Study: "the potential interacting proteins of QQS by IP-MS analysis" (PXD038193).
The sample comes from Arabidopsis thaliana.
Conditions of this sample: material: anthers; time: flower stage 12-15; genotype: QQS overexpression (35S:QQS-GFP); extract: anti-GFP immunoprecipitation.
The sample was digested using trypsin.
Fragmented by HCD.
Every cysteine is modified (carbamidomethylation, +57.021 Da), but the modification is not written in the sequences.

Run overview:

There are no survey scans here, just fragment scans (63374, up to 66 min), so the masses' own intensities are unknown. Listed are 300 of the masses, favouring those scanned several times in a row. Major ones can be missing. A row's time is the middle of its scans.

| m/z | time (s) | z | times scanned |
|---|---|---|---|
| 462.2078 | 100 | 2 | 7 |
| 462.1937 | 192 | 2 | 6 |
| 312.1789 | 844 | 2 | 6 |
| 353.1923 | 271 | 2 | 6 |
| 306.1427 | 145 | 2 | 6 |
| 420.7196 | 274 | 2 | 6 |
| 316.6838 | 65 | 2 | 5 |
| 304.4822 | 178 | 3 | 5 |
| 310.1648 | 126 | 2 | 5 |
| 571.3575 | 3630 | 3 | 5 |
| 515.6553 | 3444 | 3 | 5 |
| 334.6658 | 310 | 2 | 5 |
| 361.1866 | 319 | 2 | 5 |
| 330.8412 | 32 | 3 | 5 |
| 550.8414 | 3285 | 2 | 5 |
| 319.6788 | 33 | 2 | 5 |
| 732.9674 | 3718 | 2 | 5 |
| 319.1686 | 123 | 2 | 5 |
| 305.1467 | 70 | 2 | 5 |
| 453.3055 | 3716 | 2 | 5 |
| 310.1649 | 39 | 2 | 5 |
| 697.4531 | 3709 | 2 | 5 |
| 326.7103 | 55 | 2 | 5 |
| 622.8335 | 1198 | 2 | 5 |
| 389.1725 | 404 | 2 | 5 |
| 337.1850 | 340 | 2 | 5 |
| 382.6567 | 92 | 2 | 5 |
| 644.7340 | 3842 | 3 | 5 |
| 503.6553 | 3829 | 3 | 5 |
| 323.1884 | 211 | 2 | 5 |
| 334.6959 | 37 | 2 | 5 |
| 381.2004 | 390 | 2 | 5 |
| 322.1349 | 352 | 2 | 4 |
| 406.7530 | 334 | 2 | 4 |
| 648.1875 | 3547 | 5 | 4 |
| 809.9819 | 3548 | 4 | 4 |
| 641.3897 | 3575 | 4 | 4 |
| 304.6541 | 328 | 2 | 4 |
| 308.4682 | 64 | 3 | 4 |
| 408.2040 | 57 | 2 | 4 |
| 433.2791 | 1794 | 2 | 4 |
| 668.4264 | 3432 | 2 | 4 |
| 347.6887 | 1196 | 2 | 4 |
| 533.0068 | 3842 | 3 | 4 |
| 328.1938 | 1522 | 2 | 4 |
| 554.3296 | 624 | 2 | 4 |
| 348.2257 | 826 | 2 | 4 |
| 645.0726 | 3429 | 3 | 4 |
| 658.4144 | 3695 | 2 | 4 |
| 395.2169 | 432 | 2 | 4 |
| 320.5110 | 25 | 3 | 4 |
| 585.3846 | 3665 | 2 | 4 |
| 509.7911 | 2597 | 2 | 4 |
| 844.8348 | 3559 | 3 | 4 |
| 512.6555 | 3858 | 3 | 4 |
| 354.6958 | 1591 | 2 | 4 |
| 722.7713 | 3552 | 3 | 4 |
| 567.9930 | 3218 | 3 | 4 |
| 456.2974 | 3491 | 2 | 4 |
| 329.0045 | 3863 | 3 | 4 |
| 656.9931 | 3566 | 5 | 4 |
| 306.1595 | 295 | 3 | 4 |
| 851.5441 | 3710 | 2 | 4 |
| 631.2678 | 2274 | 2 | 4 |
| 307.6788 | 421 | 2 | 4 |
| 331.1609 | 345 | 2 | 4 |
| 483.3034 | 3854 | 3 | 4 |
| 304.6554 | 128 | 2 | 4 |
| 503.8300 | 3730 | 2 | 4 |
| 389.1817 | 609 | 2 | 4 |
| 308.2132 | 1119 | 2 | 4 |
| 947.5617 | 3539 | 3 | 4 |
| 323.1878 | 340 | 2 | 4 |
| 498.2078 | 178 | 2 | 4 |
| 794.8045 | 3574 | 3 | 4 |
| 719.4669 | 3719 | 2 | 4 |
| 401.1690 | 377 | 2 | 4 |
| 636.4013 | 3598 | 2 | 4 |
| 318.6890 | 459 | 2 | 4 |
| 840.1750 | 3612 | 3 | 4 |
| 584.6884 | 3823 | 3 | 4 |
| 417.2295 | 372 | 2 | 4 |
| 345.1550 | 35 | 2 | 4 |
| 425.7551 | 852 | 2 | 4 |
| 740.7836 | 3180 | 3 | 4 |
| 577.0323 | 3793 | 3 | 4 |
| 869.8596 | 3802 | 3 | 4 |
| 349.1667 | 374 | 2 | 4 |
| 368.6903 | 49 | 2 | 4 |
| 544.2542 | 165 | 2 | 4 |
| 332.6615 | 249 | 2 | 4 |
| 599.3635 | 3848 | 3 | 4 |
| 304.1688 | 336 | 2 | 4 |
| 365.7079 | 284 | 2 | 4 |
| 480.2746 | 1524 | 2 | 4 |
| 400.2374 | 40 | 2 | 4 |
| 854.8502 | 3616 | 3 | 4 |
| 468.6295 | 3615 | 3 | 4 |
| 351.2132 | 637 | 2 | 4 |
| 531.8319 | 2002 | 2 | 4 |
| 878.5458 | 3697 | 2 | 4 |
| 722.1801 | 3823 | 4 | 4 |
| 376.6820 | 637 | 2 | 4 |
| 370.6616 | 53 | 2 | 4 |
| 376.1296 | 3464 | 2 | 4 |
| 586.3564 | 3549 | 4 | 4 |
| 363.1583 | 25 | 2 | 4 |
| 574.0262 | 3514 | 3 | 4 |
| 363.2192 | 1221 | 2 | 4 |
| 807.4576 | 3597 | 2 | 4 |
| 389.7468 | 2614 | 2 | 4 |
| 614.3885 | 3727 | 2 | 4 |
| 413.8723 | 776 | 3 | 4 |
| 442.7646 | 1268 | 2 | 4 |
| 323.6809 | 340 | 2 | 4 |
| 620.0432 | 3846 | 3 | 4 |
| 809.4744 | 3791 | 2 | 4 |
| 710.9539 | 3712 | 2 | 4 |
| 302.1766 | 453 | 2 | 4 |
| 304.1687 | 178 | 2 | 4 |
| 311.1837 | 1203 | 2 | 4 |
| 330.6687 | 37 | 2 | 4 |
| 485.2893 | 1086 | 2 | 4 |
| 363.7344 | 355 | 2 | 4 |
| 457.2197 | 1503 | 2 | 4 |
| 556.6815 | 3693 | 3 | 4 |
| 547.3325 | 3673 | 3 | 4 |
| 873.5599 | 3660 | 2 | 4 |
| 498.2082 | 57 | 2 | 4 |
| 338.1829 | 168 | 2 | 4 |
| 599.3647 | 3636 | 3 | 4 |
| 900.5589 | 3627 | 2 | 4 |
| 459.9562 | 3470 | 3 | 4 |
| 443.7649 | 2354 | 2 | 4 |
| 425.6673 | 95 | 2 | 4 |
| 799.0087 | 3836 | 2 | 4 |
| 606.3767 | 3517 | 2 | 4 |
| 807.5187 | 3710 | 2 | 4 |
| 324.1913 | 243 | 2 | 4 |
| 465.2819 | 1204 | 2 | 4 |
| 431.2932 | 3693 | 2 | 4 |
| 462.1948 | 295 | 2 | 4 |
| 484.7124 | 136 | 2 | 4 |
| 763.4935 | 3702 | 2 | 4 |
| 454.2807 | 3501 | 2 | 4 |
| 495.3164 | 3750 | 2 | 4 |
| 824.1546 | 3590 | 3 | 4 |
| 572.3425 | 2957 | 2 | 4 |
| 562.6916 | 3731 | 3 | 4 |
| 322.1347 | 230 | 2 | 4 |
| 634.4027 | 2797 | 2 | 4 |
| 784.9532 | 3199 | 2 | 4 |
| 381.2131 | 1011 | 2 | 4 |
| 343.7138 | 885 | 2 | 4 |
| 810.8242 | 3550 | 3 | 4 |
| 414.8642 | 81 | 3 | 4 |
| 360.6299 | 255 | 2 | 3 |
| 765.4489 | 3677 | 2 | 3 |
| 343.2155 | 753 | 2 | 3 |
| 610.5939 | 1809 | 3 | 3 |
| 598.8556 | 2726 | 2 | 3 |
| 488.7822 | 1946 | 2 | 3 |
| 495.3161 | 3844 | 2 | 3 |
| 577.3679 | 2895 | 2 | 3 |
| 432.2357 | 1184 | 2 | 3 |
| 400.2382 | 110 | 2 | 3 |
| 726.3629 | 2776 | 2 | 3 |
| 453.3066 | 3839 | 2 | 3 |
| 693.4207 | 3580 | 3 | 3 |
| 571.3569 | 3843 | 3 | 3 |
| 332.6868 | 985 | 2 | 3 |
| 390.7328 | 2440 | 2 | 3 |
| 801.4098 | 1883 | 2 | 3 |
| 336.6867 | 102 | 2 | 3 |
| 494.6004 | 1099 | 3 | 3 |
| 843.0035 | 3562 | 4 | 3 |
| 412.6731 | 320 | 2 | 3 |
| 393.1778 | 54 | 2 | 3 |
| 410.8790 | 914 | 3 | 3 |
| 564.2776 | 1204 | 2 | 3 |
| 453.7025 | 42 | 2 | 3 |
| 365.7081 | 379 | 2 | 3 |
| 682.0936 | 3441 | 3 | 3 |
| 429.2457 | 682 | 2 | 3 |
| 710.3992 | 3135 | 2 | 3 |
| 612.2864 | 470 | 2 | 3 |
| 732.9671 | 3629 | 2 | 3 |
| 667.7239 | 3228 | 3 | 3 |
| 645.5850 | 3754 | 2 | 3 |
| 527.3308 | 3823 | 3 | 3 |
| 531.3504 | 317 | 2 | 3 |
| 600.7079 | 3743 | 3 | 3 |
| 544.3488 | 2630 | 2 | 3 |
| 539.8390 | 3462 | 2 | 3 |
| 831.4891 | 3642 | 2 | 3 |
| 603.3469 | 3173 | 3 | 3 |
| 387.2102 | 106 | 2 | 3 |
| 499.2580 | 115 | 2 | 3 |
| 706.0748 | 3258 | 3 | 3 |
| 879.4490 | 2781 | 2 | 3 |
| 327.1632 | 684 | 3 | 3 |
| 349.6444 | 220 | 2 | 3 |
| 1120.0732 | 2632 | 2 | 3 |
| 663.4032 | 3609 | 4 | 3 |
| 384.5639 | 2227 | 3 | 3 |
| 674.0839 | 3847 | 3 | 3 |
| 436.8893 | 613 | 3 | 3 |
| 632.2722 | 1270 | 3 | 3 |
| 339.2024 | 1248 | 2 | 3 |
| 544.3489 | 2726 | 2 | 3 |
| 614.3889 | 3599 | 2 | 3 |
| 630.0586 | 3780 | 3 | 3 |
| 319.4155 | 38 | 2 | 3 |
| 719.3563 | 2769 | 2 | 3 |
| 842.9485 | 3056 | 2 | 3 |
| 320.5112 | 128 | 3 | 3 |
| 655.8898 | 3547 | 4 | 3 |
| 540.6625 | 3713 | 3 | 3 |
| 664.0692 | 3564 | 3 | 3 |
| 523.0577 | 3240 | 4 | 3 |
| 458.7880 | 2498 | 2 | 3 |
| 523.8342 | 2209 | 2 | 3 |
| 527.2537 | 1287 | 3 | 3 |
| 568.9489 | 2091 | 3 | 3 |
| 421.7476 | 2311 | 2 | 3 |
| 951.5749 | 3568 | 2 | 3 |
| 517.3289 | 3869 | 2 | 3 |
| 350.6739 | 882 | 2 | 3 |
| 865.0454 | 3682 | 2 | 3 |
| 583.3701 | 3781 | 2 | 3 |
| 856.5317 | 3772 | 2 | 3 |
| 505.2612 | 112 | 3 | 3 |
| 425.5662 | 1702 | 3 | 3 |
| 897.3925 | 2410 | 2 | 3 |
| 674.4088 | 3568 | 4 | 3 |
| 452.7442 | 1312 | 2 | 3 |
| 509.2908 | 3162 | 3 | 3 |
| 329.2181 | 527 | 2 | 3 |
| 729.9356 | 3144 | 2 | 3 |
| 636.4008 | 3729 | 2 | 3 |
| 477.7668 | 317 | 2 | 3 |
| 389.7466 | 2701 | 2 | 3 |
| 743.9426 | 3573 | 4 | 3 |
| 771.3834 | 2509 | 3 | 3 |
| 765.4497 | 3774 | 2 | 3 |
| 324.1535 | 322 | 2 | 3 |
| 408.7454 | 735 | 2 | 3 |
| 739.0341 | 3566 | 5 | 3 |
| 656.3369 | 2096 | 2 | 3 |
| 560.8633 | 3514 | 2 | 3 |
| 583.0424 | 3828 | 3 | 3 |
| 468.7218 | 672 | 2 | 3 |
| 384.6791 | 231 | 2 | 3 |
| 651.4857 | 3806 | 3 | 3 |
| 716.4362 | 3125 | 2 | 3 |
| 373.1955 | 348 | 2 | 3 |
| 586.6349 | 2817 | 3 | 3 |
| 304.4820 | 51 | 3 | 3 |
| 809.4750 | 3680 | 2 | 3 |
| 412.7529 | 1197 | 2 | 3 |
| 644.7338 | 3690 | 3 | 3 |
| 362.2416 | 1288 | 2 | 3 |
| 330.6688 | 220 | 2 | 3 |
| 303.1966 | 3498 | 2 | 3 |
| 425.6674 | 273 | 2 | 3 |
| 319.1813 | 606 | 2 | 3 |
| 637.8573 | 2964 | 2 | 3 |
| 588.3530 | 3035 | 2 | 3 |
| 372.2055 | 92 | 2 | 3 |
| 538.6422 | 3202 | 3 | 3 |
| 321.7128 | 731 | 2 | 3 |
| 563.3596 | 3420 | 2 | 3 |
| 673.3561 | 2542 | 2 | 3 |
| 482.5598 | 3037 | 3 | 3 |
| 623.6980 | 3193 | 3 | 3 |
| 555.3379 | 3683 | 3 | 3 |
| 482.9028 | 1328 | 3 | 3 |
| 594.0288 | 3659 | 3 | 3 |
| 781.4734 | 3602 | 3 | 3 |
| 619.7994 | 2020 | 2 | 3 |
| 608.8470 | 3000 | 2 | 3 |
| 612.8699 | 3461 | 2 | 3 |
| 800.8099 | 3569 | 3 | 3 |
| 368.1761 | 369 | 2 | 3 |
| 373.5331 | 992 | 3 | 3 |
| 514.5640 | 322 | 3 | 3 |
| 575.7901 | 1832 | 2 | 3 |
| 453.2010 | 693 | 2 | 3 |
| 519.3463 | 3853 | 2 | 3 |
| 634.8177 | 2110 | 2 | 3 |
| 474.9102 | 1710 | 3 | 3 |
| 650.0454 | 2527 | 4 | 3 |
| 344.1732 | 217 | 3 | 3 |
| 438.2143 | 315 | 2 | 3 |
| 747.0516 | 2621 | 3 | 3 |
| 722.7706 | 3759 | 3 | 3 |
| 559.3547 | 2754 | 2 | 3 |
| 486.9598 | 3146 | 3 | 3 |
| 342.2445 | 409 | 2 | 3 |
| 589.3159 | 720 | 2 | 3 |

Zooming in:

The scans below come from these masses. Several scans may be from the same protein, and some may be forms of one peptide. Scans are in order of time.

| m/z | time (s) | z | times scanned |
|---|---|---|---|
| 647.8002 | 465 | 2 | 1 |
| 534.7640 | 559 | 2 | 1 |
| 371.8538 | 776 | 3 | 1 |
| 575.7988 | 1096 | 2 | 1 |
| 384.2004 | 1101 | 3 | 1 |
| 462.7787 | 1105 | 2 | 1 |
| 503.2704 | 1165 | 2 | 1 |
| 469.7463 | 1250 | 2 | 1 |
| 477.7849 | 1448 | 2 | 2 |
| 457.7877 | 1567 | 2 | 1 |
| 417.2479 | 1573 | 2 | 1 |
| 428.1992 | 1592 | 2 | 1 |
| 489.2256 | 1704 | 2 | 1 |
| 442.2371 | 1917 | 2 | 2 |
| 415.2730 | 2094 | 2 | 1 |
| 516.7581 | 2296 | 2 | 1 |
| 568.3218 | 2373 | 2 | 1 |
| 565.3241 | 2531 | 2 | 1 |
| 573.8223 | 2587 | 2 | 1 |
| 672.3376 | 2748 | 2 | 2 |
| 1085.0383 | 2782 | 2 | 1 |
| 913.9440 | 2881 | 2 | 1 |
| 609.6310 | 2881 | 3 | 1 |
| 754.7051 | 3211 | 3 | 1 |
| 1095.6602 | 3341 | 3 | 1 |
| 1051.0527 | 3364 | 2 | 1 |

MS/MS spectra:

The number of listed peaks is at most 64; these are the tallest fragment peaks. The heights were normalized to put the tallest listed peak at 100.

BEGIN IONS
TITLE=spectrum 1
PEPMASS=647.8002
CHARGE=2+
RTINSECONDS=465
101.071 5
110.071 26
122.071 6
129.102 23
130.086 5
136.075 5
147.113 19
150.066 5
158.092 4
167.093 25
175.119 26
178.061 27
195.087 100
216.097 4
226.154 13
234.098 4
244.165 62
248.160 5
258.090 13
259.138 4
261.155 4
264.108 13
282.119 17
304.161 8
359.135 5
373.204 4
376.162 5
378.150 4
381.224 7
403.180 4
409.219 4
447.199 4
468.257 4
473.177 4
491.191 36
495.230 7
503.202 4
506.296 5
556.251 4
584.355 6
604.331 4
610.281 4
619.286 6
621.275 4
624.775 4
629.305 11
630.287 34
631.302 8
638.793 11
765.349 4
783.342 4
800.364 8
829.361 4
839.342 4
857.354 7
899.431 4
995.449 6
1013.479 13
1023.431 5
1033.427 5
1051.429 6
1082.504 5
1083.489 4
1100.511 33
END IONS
Possible identities:
1. GHSNVW[Dioxidation]NSHPK, probability 90%
Annotated peaks: b2 = 195.087; y2 = 244.165; y9 = 1100.511; imm. H = 110.071; a2 = 167.093; y1-H2O = 129.102; y1 = 147.113; b3 = 282.119; y8 = 1013.479; y2-H2O = 226.154; b3-H2O = 264.108; p-H2O²⁺ = 638.793; y6 = 800.364; y3 = 381.224; b5 = 495.230; y10²⁺ = 619.286; b9 = 1051.429; y1-NH3 = 130.086; b9-H2O = 1033.427; a9 = 1023.431; y9-H2O = 1082.504; y6-NH3 = 783.342; y4 = 468.257; y9-NH3 = 1083.489; y7 = 899.431; b4-H2O = 378.150; y10-H2O²⁺ = 610.281

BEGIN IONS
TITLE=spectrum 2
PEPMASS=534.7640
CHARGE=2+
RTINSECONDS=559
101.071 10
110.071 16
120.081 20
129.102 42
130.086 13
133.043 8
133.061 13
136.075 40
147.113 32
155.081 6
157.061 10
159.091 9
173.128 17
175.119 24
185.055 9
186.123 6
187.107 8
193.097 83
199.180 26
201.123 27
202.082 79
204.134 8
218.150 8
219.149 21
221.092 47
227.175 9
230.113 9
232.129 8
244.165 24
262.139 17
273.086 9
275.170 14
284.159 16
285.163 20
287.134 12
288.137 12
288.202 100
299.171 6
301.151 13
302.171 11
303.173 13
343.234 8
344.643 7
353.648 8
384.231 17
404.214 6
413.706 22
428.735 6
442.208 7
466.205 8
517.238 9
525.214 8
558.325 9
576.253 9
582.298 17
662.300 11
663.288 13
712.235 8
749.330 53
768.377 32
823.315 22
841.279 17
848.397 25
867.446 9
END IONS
Possible identities:
1. SNVWNSHPK, probability 99%
Annotated peaks: b2 = 202.082; y1-H2O = 129.102; y1 = 147.113; y6 = 768.377; y2 = 244.165; y5 = 582.298; imm. H = 110.071; b3 = 301.151; y1-NH3 = 130.086; y7 = 867.446; b2-NH3 = 185.055; imm. W = 159.091

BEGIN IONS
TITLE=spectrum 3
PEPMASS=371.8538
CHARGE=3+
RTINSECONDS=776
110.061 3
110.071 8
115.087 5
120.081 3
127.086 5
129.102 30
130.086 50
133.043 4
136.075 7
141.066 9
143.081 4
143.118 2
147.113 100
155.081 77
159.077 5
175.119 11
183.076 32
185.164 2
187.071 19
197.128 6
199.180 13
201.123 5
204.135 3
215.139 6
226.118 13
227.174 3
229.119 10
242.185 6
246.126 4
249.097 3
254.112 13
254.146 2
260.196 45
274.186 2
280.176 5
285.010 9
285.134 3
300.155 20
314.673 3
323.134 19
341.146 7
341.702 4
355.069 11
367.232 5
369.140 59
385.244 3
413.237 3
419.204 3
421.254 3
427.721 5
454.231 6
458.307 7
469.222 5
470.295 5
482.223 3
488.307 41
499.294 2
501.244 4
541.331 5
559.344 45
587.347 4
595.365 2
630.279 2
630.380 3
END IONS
Possible identities:
1. VCGN[Deamidated]SHGLIR, probability 50%
2. something unlisted, probability 50%
Annotated peaks: y1 = 175.119; imm. H = 110.071; y4 = 458.307; y8²⁺ = 427.721; imm. C(cam) = 133.043; y6²⁺ = 341.702; y5 = 595.365

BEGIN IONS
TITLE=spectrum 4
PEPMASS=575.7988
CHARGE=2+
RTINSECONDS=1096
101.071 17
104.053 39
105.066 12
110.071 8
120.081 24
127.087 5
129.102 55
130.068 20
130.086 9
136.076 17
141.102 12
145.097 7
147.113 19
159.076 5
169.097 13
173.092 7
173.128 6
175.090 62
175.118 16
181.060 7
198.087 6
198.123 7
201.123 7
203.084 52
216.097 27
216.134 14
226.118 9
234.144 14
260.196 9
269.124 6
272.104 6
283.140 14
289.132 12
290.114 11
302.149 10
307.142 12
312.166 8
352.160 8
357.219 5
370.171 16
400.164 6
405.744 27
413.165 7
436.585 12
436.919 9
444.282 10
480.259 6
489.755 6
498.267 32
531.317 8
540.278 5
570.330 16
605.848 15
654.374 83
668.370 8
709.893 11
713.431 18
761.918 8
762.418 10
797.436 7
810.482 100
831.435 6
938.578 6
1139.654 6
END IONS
Possible identities:
1. ATFYHSPISK, probability 99%
Annotated peaks: y1-H2O = 129.102; imm. F = 120.081; y1 = 147.113; imm. Y = 136.076; y2 = 234.144; y2-H2O = 216.134; b3-H2O = 302.149; y4 = 444.282; y1-NH3 = 130.086; imm. H = 110.071; y5 = 531.317; y6 = 668.370; a2 = 145.097; b2 = 173.092; y8²⁺ = 489.755; y7 = 831.435; y9²⁺ = 540.278
Another precursor seems to contribute: MASQPAGGSKPPTVQIR, 3+, precursor 575.64. Ions: y1 = 175.118; b2 = 203.084; b3 = 290.114; y6 = 713.431; y7 = 810.482; y8 = 938.578; y11 = 1139.654

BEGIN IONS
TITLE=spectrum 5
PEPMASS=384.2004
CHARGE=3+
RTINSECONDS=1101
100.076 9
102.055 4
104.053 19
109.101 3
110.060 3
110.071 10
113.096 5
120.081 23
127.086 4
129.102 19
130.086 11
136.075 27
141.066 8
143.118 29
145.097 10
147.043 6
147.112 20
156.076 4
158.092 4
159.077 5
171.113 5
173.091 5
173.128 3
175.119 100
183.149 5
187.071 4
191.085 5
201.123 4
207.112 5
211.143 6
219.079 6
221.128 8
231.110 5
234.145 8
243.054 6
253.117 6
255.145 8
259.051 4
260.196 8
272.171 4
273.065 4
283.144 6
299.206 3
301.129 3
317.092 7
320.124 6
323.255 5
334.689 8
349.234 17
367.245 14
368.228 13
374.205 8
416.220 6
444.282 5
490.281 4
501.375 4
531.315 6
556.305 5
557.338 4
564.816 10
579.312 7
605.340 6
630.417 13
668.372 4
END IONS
Same neutral mass as scan 4, at another charge and at about the same time. Recurring here: that scan's b2, y1, y2, y4, y5 and y6.
Possible identities:
1. ATFYHSPISK, probability 99%
Annotated peaks: imm. Y = 136.075; imm. F = 120.081; y1 = 147.112; y1-H2O = 129.102; y1-NH3 = 130.086; imm. H = 110.071; a2 = 145.097; y6²⁺ = 334.689; y2 = 234.145; y5 = 531.315; y7²⁺ = 416.220; y4 = 444.282; b2 = 173.091; y6 = 668.372

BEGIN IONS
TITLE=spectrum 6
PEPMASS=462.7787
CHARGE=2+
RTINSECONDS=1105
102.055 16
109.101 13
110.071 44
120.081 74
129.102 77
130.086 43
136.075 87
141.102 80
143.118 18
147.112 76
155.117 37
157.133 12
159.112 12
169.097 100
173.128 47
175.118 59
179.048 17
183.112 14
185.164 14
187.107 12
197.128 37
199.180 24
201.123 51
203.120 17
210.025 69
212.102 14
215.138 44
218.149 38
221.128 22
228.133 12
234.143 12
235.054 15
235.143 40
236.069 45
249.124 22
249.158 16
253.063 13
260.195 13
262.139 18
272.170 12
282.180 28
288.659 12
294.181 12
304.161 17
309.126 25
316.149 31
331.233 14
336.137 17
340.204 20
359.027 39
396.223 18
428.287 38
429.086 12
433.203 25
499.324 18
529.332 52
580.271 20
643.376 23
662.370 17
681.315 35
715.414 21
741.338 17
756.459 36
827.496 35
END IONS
Possible identities:
1. PALNPTLAK, probability 99%
Annotated peaks: b2 = 169.097; a2 = 141.102; y1-H2O = 129.102; y1 = 147.112; y5 = 529.332; y2-NH3 = 201.123; y1-NH3 = 130.086; y2 = 218.149; y7 = 756.459; y8 = 827.496; b3 = 282.180; y6 = 643.376; b4 = 396.223; y3 = 331.233

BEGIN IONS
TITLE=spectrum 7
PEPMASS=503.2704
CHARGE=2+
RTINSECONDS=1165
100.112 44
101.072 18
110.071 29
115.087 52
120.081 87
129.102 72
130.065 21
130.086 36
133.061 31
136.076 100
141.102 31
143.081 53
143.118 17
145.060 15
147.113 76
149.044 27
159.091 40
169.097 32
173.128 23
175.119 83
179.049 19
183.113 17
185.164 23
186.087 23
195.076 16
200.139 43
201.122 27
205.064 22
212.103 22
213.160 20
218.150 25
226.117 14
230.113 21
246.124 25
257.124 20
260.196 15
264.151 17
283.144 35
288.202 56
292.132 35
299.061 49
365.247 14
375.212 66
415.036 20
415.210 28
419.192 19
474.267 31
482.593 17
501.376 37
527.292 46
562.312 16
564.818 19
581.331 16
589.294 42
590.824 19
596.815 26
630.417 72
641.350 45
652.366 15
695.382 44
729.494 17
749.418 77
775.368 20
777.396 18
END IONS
Possible identities:
1. AANPASYIAK, probability 99%
Annotated peaks: imm. Y = 136.076; y7 = 749.418; y1 = 147.113; y1-H2O = 129.102; y7²⁺ = 375.212; b2 = 143.081; a2 = 115.087; y2-H2O = 200.139; y1-NH3 = 130.086; y2-NH3 = 201.122; y2 = 218.150; b3 = 257.124; int. PASY = 419.192; y5 = 581.331; y6 = 652.366

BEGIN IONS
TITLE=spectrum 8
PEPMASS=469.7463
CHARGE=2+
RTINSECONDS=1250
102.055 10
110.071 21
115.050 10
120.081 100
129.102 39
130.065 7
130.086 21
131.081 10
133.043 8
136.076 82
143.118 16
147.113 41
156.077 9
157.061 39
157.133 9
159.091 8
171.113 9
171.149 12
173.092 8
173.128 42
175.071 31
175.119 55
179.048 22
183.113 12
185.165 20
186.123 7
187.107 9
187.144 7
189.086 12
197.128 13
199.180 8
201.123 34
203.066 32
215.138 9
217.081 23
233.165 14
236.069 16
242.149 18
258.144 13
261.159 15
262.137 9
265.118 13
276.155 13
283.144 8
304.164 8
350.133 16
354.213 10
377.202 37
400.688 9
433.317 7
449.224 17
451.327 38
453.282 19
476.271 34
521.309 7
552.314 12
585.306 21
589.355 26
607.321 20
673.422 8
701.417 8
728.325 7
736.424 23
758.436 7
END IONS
Possible identities:
1. SDFLVTEK, probability 99%
Annotated peaks: imm. F = 120.081; y1 = 147.113; y1-H2O = 129.102; y3 = 377.202; y4 = 476.271; b2 = 203.066; a2 = 175.071; y5 = 589.355; y6 = 736.424; y1-NH3 = 130.086; b3 = 350.133; y2-H2O = 258.144; y2 = 276.155; imm. E = 102.055

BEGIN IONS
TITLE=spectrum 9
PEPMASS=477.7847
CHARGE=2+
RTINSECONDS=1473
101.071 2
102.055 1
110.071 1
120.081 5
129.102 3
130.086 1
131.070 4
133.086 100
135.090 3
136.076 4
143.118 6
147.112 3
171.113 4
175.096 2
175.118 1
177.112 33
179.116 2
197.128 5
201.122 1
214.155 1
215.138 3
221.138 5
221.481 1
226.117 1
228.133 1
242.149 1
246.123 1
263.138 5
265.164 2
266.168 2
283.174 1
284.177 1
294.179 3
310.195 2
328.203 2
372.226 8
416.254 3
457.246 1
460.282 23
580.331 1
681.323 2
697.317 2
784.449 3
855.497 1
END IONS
Possible identities:
1. VAGIELPQK, probability 90%
Annotated peaks: y3 = 372.226; a2 = 143.118; b2 = 171.113; y1 = 147.112; y1-H2O = 129.102; y7 = 784.449; imm. Q = 101.071; imm. E = 102.055; y8 = 855.497; y1-NH3 = 130.086; b3 = 228.133

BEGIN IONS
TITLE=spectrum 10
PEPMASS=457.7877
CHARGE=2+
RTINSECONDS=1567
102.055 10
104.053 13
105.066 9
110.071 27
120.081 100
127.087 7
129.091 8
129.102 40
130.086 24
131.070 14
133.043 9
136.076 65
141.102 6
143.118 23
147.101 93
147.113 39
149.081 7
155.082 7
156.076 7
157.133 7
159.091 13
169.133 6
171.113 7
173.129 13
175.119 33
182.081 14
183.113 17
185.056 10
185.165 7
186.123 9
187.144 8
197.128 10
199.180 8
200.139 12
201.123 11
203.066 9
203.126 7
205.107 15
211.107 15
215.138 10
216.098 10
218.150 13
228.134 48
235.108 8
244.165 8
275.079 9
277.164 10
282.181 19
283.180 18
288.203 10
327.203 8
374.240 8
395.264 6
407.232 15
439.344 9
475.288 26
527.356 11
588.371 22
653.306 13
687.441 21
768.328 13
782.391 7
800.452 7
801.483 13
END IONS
Possible identities:
1. LNVLTGVAK, probability 99%
Annotated peaks: b2 = 228.134; y1-H2O = 129.102; y1 = 147.113; y5 = 475.288; y1-NH3 = 130.086; y6 = 588.371; y7 = 687.441; b2-NH3 = 211.107; y2 = 218.150; y8 = 801.483; a2 = 200.139; y2-NH3 = 201.123; y4 = 374.240; b3 = 327.203

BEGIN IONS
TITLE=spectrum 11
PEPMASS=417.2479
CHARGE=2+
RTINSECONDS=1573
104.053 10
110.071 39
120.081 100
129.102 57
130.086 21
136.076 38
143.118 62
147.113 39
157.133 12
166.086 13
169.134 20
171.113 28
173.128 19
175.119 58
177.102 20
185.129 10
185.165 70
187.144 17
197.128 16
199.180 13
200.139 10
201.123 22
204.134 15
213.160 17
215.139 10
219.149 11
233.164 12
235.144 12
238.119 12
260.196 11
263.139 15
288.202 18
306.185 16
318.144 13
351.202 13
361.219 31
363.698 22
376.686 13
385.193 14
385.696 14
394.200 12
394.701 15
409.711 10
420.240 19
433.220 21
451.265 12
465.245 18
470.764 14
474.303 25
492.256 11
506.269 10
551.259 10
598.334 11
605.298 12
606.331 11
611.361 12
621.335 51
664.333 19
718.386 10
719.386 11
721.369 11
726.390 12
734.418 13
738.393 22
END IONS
Possible identities:
1. VLGVGGFGK, probability 75%
2. VIGVGGFGK, probability 25%
Annotated peaks for the leading candidate: imm. F = 120.081; a2 = 185.165; y1-H2O = 129.102; y7 = 621.335; y1 = 147.113; y1-NH3 = 130.086; y5 = 465.245; b2 = 213.160; y2 = 204.134; y8 = 734.418; y3 = 351.202

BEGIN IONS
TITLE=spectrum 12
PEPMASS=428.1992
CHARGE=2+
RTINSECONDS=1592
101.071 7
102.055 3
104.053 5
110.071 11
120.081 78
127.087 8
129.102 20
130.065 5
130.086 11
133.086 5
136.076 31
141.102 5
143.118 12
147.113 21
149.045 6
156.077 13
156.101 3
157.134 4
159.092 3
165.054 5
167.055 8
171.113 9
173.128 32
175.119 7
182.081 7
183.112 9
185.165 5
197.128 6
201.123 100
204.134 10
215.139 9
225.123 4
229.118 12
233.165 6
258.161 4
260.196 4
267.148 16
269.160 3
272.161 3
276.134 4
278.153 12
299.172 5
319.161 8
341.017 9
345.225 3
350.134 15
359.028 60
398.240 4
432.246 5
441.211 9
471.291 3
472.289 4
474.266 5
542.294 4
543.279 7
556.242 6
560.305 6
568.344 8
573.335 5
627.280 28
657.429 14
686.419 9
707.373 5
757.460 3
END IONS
Possible identities:
1. DLADYMK, probability 80%
2. something unlisted, probability 20%
Annotated peaks: a2 = 201.123; imm. Y = 136.076; y5 = 627.280; y1 = 147.113; y1-H2O = 129.102; int. ADY = 350.134; b2 = 229.118; y2 = 278.153; y1-NH3 = 130.086; y4 = 556.242; imm. M = 104.053; a3 = 272.161

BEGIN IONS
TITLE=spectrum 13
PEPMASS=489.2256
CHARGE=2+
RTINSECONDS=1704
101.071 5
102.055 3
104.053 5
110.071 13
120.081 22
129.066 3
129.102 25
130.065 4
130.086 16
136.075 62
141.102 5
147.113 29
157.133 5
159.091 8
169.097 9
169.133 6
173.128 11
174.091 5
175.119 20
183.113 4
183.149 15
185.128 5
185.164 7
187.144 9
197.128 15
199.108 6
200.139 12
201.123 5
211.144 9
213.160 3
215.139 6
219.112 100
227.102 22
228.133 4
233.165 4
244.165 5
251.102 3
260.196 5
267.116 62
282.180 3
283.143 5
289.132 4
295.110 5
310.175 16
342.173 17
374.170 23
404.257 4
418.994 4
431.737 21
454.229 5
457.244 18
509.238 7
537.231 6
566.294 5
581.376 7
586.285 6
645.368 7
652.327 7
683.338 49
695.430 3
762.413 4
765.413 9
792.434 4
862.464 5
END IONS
Possible identities:
1. YMPEFYK, probability 99%
Annotated peaks: imm. Y = 136.075; a2 = 267.116; y5 = 683.338; y1 = 147.113; y1-H2O = 129.102; int. PEF = 374.170; imm. F = 120.081; y3 = 457.244; y5²⁺ = 342.173; y1-NH3 = 130.086; y2 = 310.175; y4 = 586.285; int. PEFY = 537.231; imm. M = 104.053; b2 = 295.110; imm. E = 102.055

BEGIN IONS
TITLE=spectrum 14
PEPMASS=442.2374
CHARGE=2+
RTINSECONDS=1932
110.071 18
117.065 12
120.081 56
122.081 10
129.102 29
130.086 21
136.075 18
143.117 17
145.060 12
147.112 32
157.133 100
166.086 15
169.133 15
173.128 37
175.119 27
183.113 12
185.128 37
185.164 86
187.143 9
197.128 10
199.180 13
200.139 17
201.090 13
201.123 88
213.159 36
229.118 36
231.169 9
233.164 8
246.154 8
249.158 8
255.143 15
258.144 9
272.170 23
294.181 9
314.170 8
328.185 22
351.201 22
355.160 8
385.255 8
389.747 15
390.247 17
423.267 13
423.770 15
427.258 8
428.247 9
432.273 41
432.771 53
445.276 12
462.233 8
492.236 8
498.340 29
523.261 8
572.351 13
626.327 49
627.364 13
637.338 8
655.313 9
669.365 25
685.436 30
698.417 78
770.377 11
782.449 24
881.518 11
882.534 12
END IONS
Possible identities:
1. SGIFQGFK, probability 65%
2. something unlisted, probability 35%
Annotated peaks: imm. F = 120.081; y5 = 626.327; y1 = 147.112; y1-H2O = 129.102; y3 = 351.201; y1-NH3 = 130.086; b2 = 145.060; a2 = 117.065; b3 = 258.144; y2 = 294.181; y4-NH3 = 462.233

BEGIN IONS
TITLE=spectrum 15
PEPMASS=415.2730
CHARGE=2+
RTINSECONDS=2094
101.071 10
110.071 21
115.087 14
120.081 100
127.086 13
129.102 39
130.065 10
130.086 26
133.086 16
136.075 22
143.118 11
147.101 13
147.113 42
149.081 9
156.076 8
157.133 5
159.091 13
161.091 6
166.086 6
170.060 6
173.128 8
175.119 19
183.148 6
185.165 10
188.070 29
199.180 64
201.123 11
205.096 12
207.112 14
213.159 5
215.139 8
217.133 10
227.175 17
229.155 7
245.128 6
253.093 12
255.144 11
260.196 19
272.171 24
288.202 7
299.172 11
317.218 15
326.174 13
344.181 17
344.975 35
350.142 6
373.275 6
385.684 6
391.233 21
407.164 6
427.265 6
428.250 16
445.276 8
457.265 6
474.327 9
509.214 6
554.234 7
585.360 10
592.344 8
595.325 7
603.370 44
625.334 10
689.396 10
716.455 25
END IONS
Possible identities:
1. LLETLLK, probability 98%
Annotated peaks: a2 = 199.180; y5 = 603.370; y1 = 147.113; y1-H2O = 129.102; y1-NH3 = 130.086; y6 = 716.455; y2 = 260.196; b2 = 227.175; int. LET = 344.181; y5-H2O = 585.360; y4 = 474.327; y4-NH3²⁺ = 229.155; b4 = 457.265
Another precursor seems to contribute: GPDHFPFQGLK, 3+, precursor 414.88. Ions: y3 = 317.218; b4 = 407.164; y4 = 445.276; b5 = 554.234; y5 = 592.344; y6 = 689.396

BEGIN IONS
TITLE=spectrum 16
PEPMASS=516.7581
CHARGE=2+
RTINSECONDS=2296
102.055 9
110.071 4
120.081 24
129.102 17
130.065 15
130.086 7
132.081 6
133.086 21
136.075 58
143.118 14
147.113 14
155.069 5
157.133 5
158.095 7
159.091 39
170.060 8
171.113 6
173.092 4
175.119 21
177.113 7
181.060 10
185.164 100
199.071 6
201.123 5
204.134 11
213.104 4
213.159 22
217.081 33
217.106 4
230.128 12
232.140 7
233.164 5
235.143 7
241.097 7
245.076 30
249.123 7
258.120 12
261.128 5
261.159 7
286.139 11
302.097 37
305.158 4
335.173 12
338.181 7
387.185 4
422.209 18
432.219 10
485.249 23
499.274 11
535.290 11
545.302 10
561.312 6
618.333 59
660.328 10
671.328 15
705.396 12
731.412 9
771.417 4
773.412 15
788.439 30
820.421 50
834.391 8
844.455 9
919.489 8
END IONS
Possible identities:
1. DEGIGSLWR, probability 99%
Annotated peaks: y5 = 618.333; imm. W = 159.091; b3 = 302.097; a2 = 217.081; y7 = 788.439; b2 = 245.076; y1 = 175.119; y6 = 731.412; imm. E = 102.055; y1-NH3 = 158.095; y4 = 561.312; y7-NH3 = 771.417
Another precursor seems to contribute: WALDIAEGR, 2+, precursor 515.77. Ions: y2 = 232.140; y4 = 432.219; y5 = 545.302; y6 = 660.328; y7 = 773.412; y8 = 844.455

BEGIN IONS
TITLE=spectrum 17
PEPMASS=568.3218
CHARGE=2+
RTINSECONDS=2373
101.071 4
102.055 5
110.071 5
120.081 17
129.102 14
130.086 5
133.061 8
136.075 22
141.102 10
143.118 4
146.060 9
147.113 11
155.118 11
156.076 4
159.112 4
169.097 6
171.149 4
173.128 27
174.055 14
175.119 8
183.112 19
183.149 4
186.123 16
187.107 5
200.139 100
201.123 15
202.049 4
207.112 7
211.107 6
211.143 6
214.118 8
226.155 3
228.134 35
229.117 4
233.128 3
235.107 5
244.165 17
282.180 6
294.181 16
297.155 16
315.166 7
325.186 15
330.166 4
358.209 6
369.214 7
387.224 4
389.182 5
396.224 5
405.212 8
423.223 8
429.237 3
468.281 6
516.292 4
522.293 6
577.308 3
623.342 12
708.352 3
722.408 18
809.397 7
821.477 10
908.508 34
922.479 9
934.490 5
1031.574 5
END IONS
Possible identities:
1. NLSVVTVEFK, probability 99%
Annotated peaks: a2 = 200.139; b2 = 228.134; y8 = 908.508; int. LS-CO = 173.128; int. LS-H2O = 183.112; y6 = 722.408; imm. F = 120.081; b3-H2O = 297.155; y2 = 294.181; int. LS = 201.123; y1-H2O = 129.102; y5 = 623.342; y1 = 147.113; y7 = 821.477; y3 = 423.223; y3-H2O = 405.212; b3 = 315.166; int. SV-H2O = 169.097; y4 = 522.293; b2-NH3 = 211.107; int. SV = 187.107; imm. E = 102.055; y1-NH3 = 130.086; b4-H2O = 396.224; int. VE = 229.117; int. TVE = 330.166; int. SVVT = 387.224; int. SV-CO = 159.112; int. VTVE = 429.237

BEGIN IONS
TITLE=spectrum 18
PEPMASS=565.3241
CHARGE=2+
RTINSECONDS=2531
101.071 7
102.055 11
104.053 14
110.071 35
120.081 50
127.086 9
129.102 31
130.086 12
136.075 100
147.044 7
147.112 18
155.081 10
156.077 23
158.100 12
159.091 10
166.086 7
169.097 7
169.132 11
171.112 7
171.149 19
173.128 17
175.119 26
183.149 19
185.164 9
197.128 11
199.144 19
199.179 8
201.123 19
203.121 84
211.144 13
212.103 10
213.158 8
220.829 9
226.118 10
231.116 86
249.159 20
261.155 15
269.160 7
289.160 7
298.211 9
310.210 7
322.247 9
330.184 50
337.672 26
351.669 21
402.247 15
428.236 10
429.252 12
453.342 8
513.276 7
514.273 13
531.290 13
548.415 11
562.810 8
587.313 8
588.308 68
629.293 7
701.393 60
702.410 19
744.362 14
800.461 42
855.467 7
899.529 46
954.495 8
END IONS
Possible identities:
1. MVVVLGELGGR, probability 99%
Annotated peaks: b2 = 231.116; a2 = 203.121; y6 = 588.308; y7 = 701.393; b3 = 330.184; y9 = 899.529; y8 = 800.461; y1 = 175.119; int. VV-CO = 171.149; int. VV = 199.144; y4 = 402.247; imm. M = 104.053; y5 = 531.290; b4 = 429.252; imm. E = 102.055; int. VVV = 298.211; int. VL-CO = 185.164; int. VL = 213.158; y3 = 289.160; y5-H2O = 513.276; int. LG = 171.112

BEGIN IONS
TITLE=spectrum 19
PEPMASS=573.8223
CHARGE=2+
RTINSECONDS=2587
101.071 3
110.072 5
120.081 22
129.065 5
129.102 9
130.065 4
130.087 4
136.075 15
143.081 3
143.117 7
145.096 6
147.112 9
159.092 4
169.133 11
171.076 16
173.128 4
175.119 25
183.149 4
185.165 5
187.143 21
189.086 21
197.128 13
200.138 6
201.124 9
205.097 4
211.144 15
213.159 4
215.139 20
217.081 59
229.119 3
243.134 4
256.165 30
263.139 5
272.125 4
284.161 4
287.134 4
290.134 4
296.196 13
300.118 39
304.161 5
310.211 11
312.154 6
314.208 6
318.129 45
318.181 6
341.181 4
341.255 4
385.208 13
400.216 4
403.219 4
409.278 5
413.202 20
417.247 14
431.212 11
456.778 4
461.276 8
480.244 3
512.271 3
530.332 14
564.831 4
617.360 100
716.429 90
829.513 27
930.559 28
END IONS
Possible identities:
1. TDTLVSIIER, probability 99%
Annotated peaks: y5 = 617.360; y6 = 716.429; b2 = 217.081; b3 = 318.129; b3-H2O = 300.118; y8 = 930.559; y7 = 829.513; y1 = 175.119; a2 = 189.086; int. TL-CO = 187.143; int. TL = 215.139; b4-H2O = 413.202; y3 = 417.247; y4 = 530.332; int. TL-H2O = 197.128; int. TLV-H2O = 296.196; b4 = 431.212; int. SI = 201.124; int. TLV = 314.208; y2 = 304.161; int. LV-CO = 185.165; int. LV = 213.159; a4 = 403.219; int. IE = 243.134; int. SI-CO = 173.128; y2-NH3 = 287.134; a3 = 290.134; y8-H2O²⁺ = 456.778; y3-NH3 = 400.216; b5-H2O = 512.271

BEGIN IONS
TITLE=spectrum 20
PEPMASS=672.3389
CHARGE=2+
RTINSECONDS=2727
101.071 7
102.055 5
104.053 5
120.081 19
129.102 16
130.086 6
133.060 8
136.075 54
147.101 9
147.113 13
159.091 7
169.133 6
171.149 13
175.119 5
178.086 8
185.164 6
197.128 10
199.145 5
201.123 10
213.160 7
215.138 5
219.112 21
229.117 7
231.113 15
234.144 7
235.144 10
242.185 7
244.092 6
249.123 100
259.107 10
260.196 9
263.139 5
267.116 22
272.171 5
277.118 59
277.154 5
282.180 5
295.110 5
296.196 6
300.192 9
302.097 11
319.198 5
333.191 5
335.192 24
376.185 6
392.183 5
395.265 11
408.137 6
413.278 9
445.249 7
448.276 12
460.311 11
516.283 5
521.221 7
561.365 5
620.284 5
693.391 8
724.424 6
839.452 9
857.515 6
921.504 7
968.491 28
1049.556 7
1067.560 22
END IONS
Possible identities:
1. YMQDIFNITAK, probability 80%
2. something unlisted, probability 20%
Annotated peaks: imm. Y = 136.075; a2 = 267.116; imm. F = 120.081; y1-H2O = 129.102; y1 = 147.113; y2-NH3 = 201.123; y6 = 693.391; imm. Q = 101.071; y8 = 921.504; y9 = 1049.556; y1-NH3 = 130.086; int. DIF = 376.185; imm. M = 104.053; y3 = 319.198; b2 = 295.110; y9-H2O²⁺ = 516.283

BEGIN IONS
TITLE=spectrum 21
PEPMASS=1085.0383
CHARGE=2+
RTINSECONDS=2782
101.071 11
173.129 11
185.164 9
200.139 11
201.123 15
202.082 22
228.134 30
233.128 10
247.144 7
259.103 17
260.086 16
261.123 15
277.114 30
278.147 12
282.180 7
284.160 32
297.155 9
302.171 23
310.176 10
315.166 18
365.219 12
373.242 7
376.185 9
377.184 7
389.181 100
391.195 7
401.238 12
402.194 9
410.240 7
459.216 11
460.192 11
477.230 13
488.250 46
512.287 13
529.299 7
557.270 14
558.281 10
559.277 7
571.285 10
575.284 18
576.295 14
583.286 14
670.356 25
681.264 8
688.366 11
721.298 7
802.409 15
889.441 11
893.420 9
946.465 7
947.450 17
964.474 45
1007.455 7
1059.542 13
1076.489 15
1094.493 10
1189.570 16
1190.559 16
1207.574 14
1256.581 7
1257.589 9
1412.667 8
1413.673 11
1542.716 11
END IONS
Possible identities:
1. TSLVQVEGVNTTEEVSWYK, probability 90%
Annotated peaks: b3-H2O = 284.160; b3 = 302.171; y4 = 583.286; b4 = 401.238; y12 13C = 1413.673; imm. Q = 101.071; y2 = 310.176; y10 13C = 1257.589; y12 = 1412.667; b5 = 529.299; a4 = 373.242; y10 = 1256.581

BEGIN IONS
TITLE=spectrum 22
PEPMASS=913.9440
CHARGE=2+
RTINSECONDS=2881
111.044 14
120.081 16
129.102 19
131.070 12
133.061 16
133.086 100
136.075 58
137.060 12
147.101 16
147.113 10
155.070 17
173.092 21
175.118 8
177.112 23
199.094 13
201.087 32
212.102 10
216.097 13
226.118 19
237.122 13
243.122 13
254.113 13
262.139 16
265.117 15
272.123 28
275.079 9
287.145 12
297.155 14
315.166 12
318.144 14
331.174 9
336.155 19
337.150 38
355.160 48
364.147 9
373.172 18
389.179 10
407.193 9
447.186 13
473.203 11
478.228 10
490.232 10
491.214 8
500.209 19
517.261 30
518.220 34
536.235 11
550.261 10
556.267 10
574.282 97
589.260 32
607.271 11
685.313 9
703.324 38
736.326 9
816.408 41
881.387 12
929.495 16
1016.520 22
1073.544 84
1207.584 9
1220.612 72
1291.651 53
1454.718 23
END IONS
Possible identities:
1. EAATYAFGSILEGPSADK, probability 99%
Annotated peaks: y6 = 574.282; y11 = 1073.544; y12 = 1220.612; imm. Y = 136.075; y13 = 1291.651; b4-H2O = 355.160; y8 = 816.408; y7 = 703.324; b5-H2O = 518.220; b6-H2O = 589.260; b2 = 201.087; y5 = 517.261; b3 = 272.123; y14 = 1454.718; y10 = 1016.520; a2 = 173.092; int. ATY = 336.155; y1-H2O = 129.102; b4 = 373.172; imm. F = 120.081; y2 = 262.139; y9 = 929.495; int. TY = 265.117; int. ATY-H2O = 318.144; b3-H2O = 254.113; int. TY-CO = 237.122; y3-H2O = 315.166; b5 = 536.235; b6 = 607.271; y6-H2O = 556.267; y1 = 147.113; y7-H2O = 685.313; b7-H2O = 736.326; int. AATY = 407.193

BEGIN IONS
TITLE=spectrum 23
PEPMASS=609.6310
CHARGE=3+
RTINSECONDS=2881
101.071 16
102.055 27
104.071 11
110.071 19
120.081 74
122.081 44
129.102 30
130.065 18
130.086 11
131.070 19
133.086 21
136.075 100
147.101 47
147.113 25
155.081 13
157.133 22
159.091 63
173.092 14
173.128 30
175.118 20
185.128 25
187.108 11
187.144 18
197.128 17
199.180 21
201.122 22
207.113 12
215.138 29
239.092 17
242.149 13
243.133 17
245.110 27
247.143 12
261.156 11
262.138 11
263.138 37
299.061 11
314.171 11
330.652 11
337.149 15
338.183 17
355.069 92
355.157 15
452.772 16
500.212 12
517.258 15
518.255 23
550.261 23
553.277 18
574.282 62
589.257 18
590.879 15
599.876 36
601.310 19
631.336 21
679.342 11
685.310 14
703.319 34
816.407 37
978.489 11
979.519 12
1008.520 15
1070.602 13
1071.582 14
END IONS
Same neutral mass as scan 22, in a different charge state and at about the same time. Shared peaks include scan 22's y1, y2, y5, y6, y7 and y8.
Possible identities:
1. EAATYAFGSILEGPSADK, probability 90%
Annotated peaks: imm. Y = 136.075; imm. F = 120.081; y6 = 574.282; y8 = 816.407; y7 = 703.319; y1-H2O = 129.102; y2-NH3 = 245.110; a1 = 102.055; y1 = 147.113; b6-H2O = 589.257; b4-H2O = 355.157; y5 = 517.258; a2 = 173.092; y7-H2O = 685.310; y1-NH3 = 130.086; y2 = 262.138

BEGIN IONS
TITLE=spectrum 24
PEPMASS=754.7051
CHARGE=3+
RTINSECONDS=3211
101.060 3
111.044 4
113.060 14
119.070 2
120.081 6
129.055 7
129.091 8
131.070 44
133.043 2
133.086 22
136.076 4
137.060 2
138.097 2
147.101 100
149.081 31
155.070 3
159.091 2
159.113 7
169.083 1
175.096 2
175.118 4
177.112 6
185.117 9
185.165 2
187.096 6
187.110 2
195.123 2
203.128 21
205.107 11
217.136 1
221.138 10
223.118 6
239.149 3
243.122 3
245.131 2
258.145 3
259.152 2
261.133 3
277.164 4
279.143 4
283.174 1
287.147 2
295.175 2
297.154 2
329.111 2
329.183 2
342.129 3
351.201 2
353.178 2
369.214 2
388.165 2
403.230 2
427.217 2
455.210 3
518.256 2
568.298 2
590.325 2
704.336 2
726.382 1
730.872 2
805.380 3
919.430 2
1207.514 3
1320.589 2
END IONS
Possible identities:
1. SVAALNCIILGCANTWDLDR, probability 90%
Annotated peaks: a2 = 159.113; y1 = 175.118; b3 = 258.145; y10 = 1207.514; y6 = 805.380; y7 = 919.430; imm. W = 159.091; y3 = 403.230; y4 = 518.256; b2 = 187.110; imm. C(cam) = 133.043; y5 = 704.336; y11 = 1320.589; b4 = 329.183

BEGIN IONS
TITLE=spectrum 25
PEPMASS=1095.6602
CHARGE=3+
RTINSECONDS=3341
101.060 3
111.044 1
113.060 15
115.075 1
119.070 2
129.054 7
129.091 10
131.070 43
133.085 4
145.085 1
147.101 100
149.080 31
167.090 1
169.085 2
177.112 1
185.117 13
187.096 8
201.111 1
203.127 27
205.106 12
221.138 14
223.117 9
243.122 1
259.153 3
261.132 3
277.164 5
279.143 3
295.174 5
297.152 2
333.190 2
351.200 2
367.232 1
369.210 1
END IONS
Possible identities: unknown

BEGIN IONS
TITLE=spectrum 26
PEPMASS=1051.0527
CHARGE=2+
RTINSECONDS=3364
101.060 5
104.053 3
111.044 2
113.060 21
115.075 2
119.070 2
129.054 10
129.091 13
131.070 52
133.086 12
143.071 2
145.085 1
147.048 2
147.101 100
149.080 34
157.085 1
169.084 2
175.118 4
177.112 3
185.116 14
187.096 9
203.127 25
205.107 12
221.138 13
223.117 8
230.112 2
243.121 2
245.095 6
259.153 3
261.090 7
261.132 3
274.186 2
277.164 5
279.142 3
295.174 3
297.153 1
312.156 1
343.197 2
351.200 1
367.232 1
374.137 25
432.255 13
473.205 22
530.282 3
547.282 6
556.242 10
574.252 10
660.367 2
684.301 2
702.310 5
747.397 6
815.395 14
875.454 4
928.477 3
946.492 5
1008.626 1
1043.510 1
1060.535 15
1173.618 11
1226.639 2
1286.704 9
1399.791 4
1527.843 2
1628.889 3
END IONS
Possible identities:
1. [Acetyl]-AMEVTQLLINAQSIDGTVR, probability 99%
Annotated peaks: b3 = 374.137; b4 = 473.205; y10 = 1060.535; b7 = 815.395; y4 = 432.255; y11 = 1173.618; b5 = 574.252; b5-H2O = 556.242; y12 = 1286.704; b2 = 245.095; y7 = 747.397; y5 = 547.282; b6 = 702.310; y9 = 946.492; y1 = 175.118; y13 = 1399.791; y8 = 875.454; b8 = 928.477; imm. M = 104.053; y15 = 1628.889; b6-H2O = 684.301; y2 = 274.186; int. TQL = 343.197; y6 = 660.367; b11 = 1226.639; y14 = 1527.843; y10-NH3 = 1043.510

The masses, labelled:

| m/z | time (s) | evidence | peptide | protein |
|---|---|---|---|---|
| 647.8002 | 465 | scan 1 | GHSNVW[Dioxidation]NSHPK | RPS29A |
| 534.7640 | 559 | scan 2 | SNVWNSHPK | RPS29A |
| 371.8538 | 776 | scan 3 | VCGN[Deamidated]SHGLIR (uncertain) | RPS29A, if the peptide is right |
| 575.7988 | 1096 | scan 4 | ATFYHSPISK | Thioesterase domain-containing protein (A0A178VDN1) |
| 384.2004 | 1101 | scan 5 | ATFYHSPISK | Thioesterase domain-containing protein (A0A178VDN1) |
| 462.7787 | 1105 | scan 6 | PALNPTLAK | FER |
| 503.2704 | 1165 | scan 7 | AANPASYIAK | At1g26460 |
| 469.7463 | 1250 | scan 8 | SDFLVTEK | STN8 |
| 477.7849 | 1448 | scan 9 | VAGIELPQK | KPNB1 |
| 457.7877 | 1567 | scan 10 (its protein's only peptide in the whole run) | LNVLTGVAK | ATP:AMP phosphotransferase (A0A7G2FIH1) (rests on one peptide) |
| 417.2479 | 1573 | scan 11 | VLGVGGFGK (I or L uncertain) | FER (or a close relative) |
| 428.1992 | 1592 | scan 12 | DLADYMK (uncertain) | STN8, if the peptide is right |
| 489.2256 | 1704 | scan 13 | YMPEFYK | KPNB1 |
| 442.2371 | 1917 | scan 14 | SGIFQGFK (uncertain) | KPNB1, if the peptide is right |
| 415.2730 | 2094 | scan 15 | LLETLLK | KPNB1 (or a close relative) |
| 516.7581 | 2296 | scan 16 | DEGIGSLWR | AAC2 |
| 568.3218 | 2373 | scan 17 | NLSVVTVEFK | Thioesterase domain-containing protein (A0A178VDN1) |
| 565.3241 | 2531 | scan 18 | MVVVLGELGGR | ACLB-1 |
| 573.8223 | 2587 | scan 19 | TDTLVSIIER | At1g26460 |
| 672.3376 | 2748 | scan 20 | YMQDIFNITAK (uncertain) | KPNB1, if the peptide is right |
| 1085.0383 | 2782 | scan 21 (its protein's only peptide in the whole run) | TSLVQVEGVNTTEEVSWYK | RPL35AA (rests on one peptide) |
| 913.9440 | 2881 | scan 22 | EAATYAFGSILEGPSADK | KPNB1 |
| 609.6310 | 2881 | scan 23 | EAATYAFGSILEGPSADK | KPNB1 |
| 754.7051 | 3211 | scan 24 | SVAALNCIILGCANTWDLDR | At1g26460 |
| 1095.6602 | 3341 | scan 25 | unlabelled | - |
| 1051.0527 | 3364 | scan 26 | [Acetyl]-AMEVTQLLINAQSIDGTVR | KPNB1 |

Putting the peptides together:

- Scans 1 and 2: 2 peptides of Small ribosomal subunit protein uS14z/uS14y/uS14x (RPS29A, Q680P8). These scans cover residues 2-12 of its 56 residues. Scan 3 may belong here too.
- Scans 4, 5 and 17: 2 peptides of Thioesterase domain-containing protein (AXX17_At3g55470, A0A178VDN1). These scans cover residues 156-165 and 178-187 of its 188 residues.
- Scans 6 and 11: 2 peptides of Receptor-like protein kinase FERONIA (FER, Q9SCZ4). These scans cover residues 541-549 and 736-744 of its 895 residues. 1 of the peptides could also come from a close relative.
- Scans 7, 19 and 24: 3 peptides of Pentatricopeptide repeat-containing protein At1g26460, mitochondrial (At1g26460, Q9FZD1). These scans cover residues 279-288, 383-392 and 468-487 of its 630 residues.
- Scans 9, 13, 15, 22, 23 and 26: 5 peptides of Importin subunit beta-1 (KPNB1, Q9FJD4). These scans cover residues 2-20, 119-127, 325-331, 385-402 and 644-650 of its 870 residues. 1 of the peptides could also come from a close relative. Scans 14 and 20 may belong here too.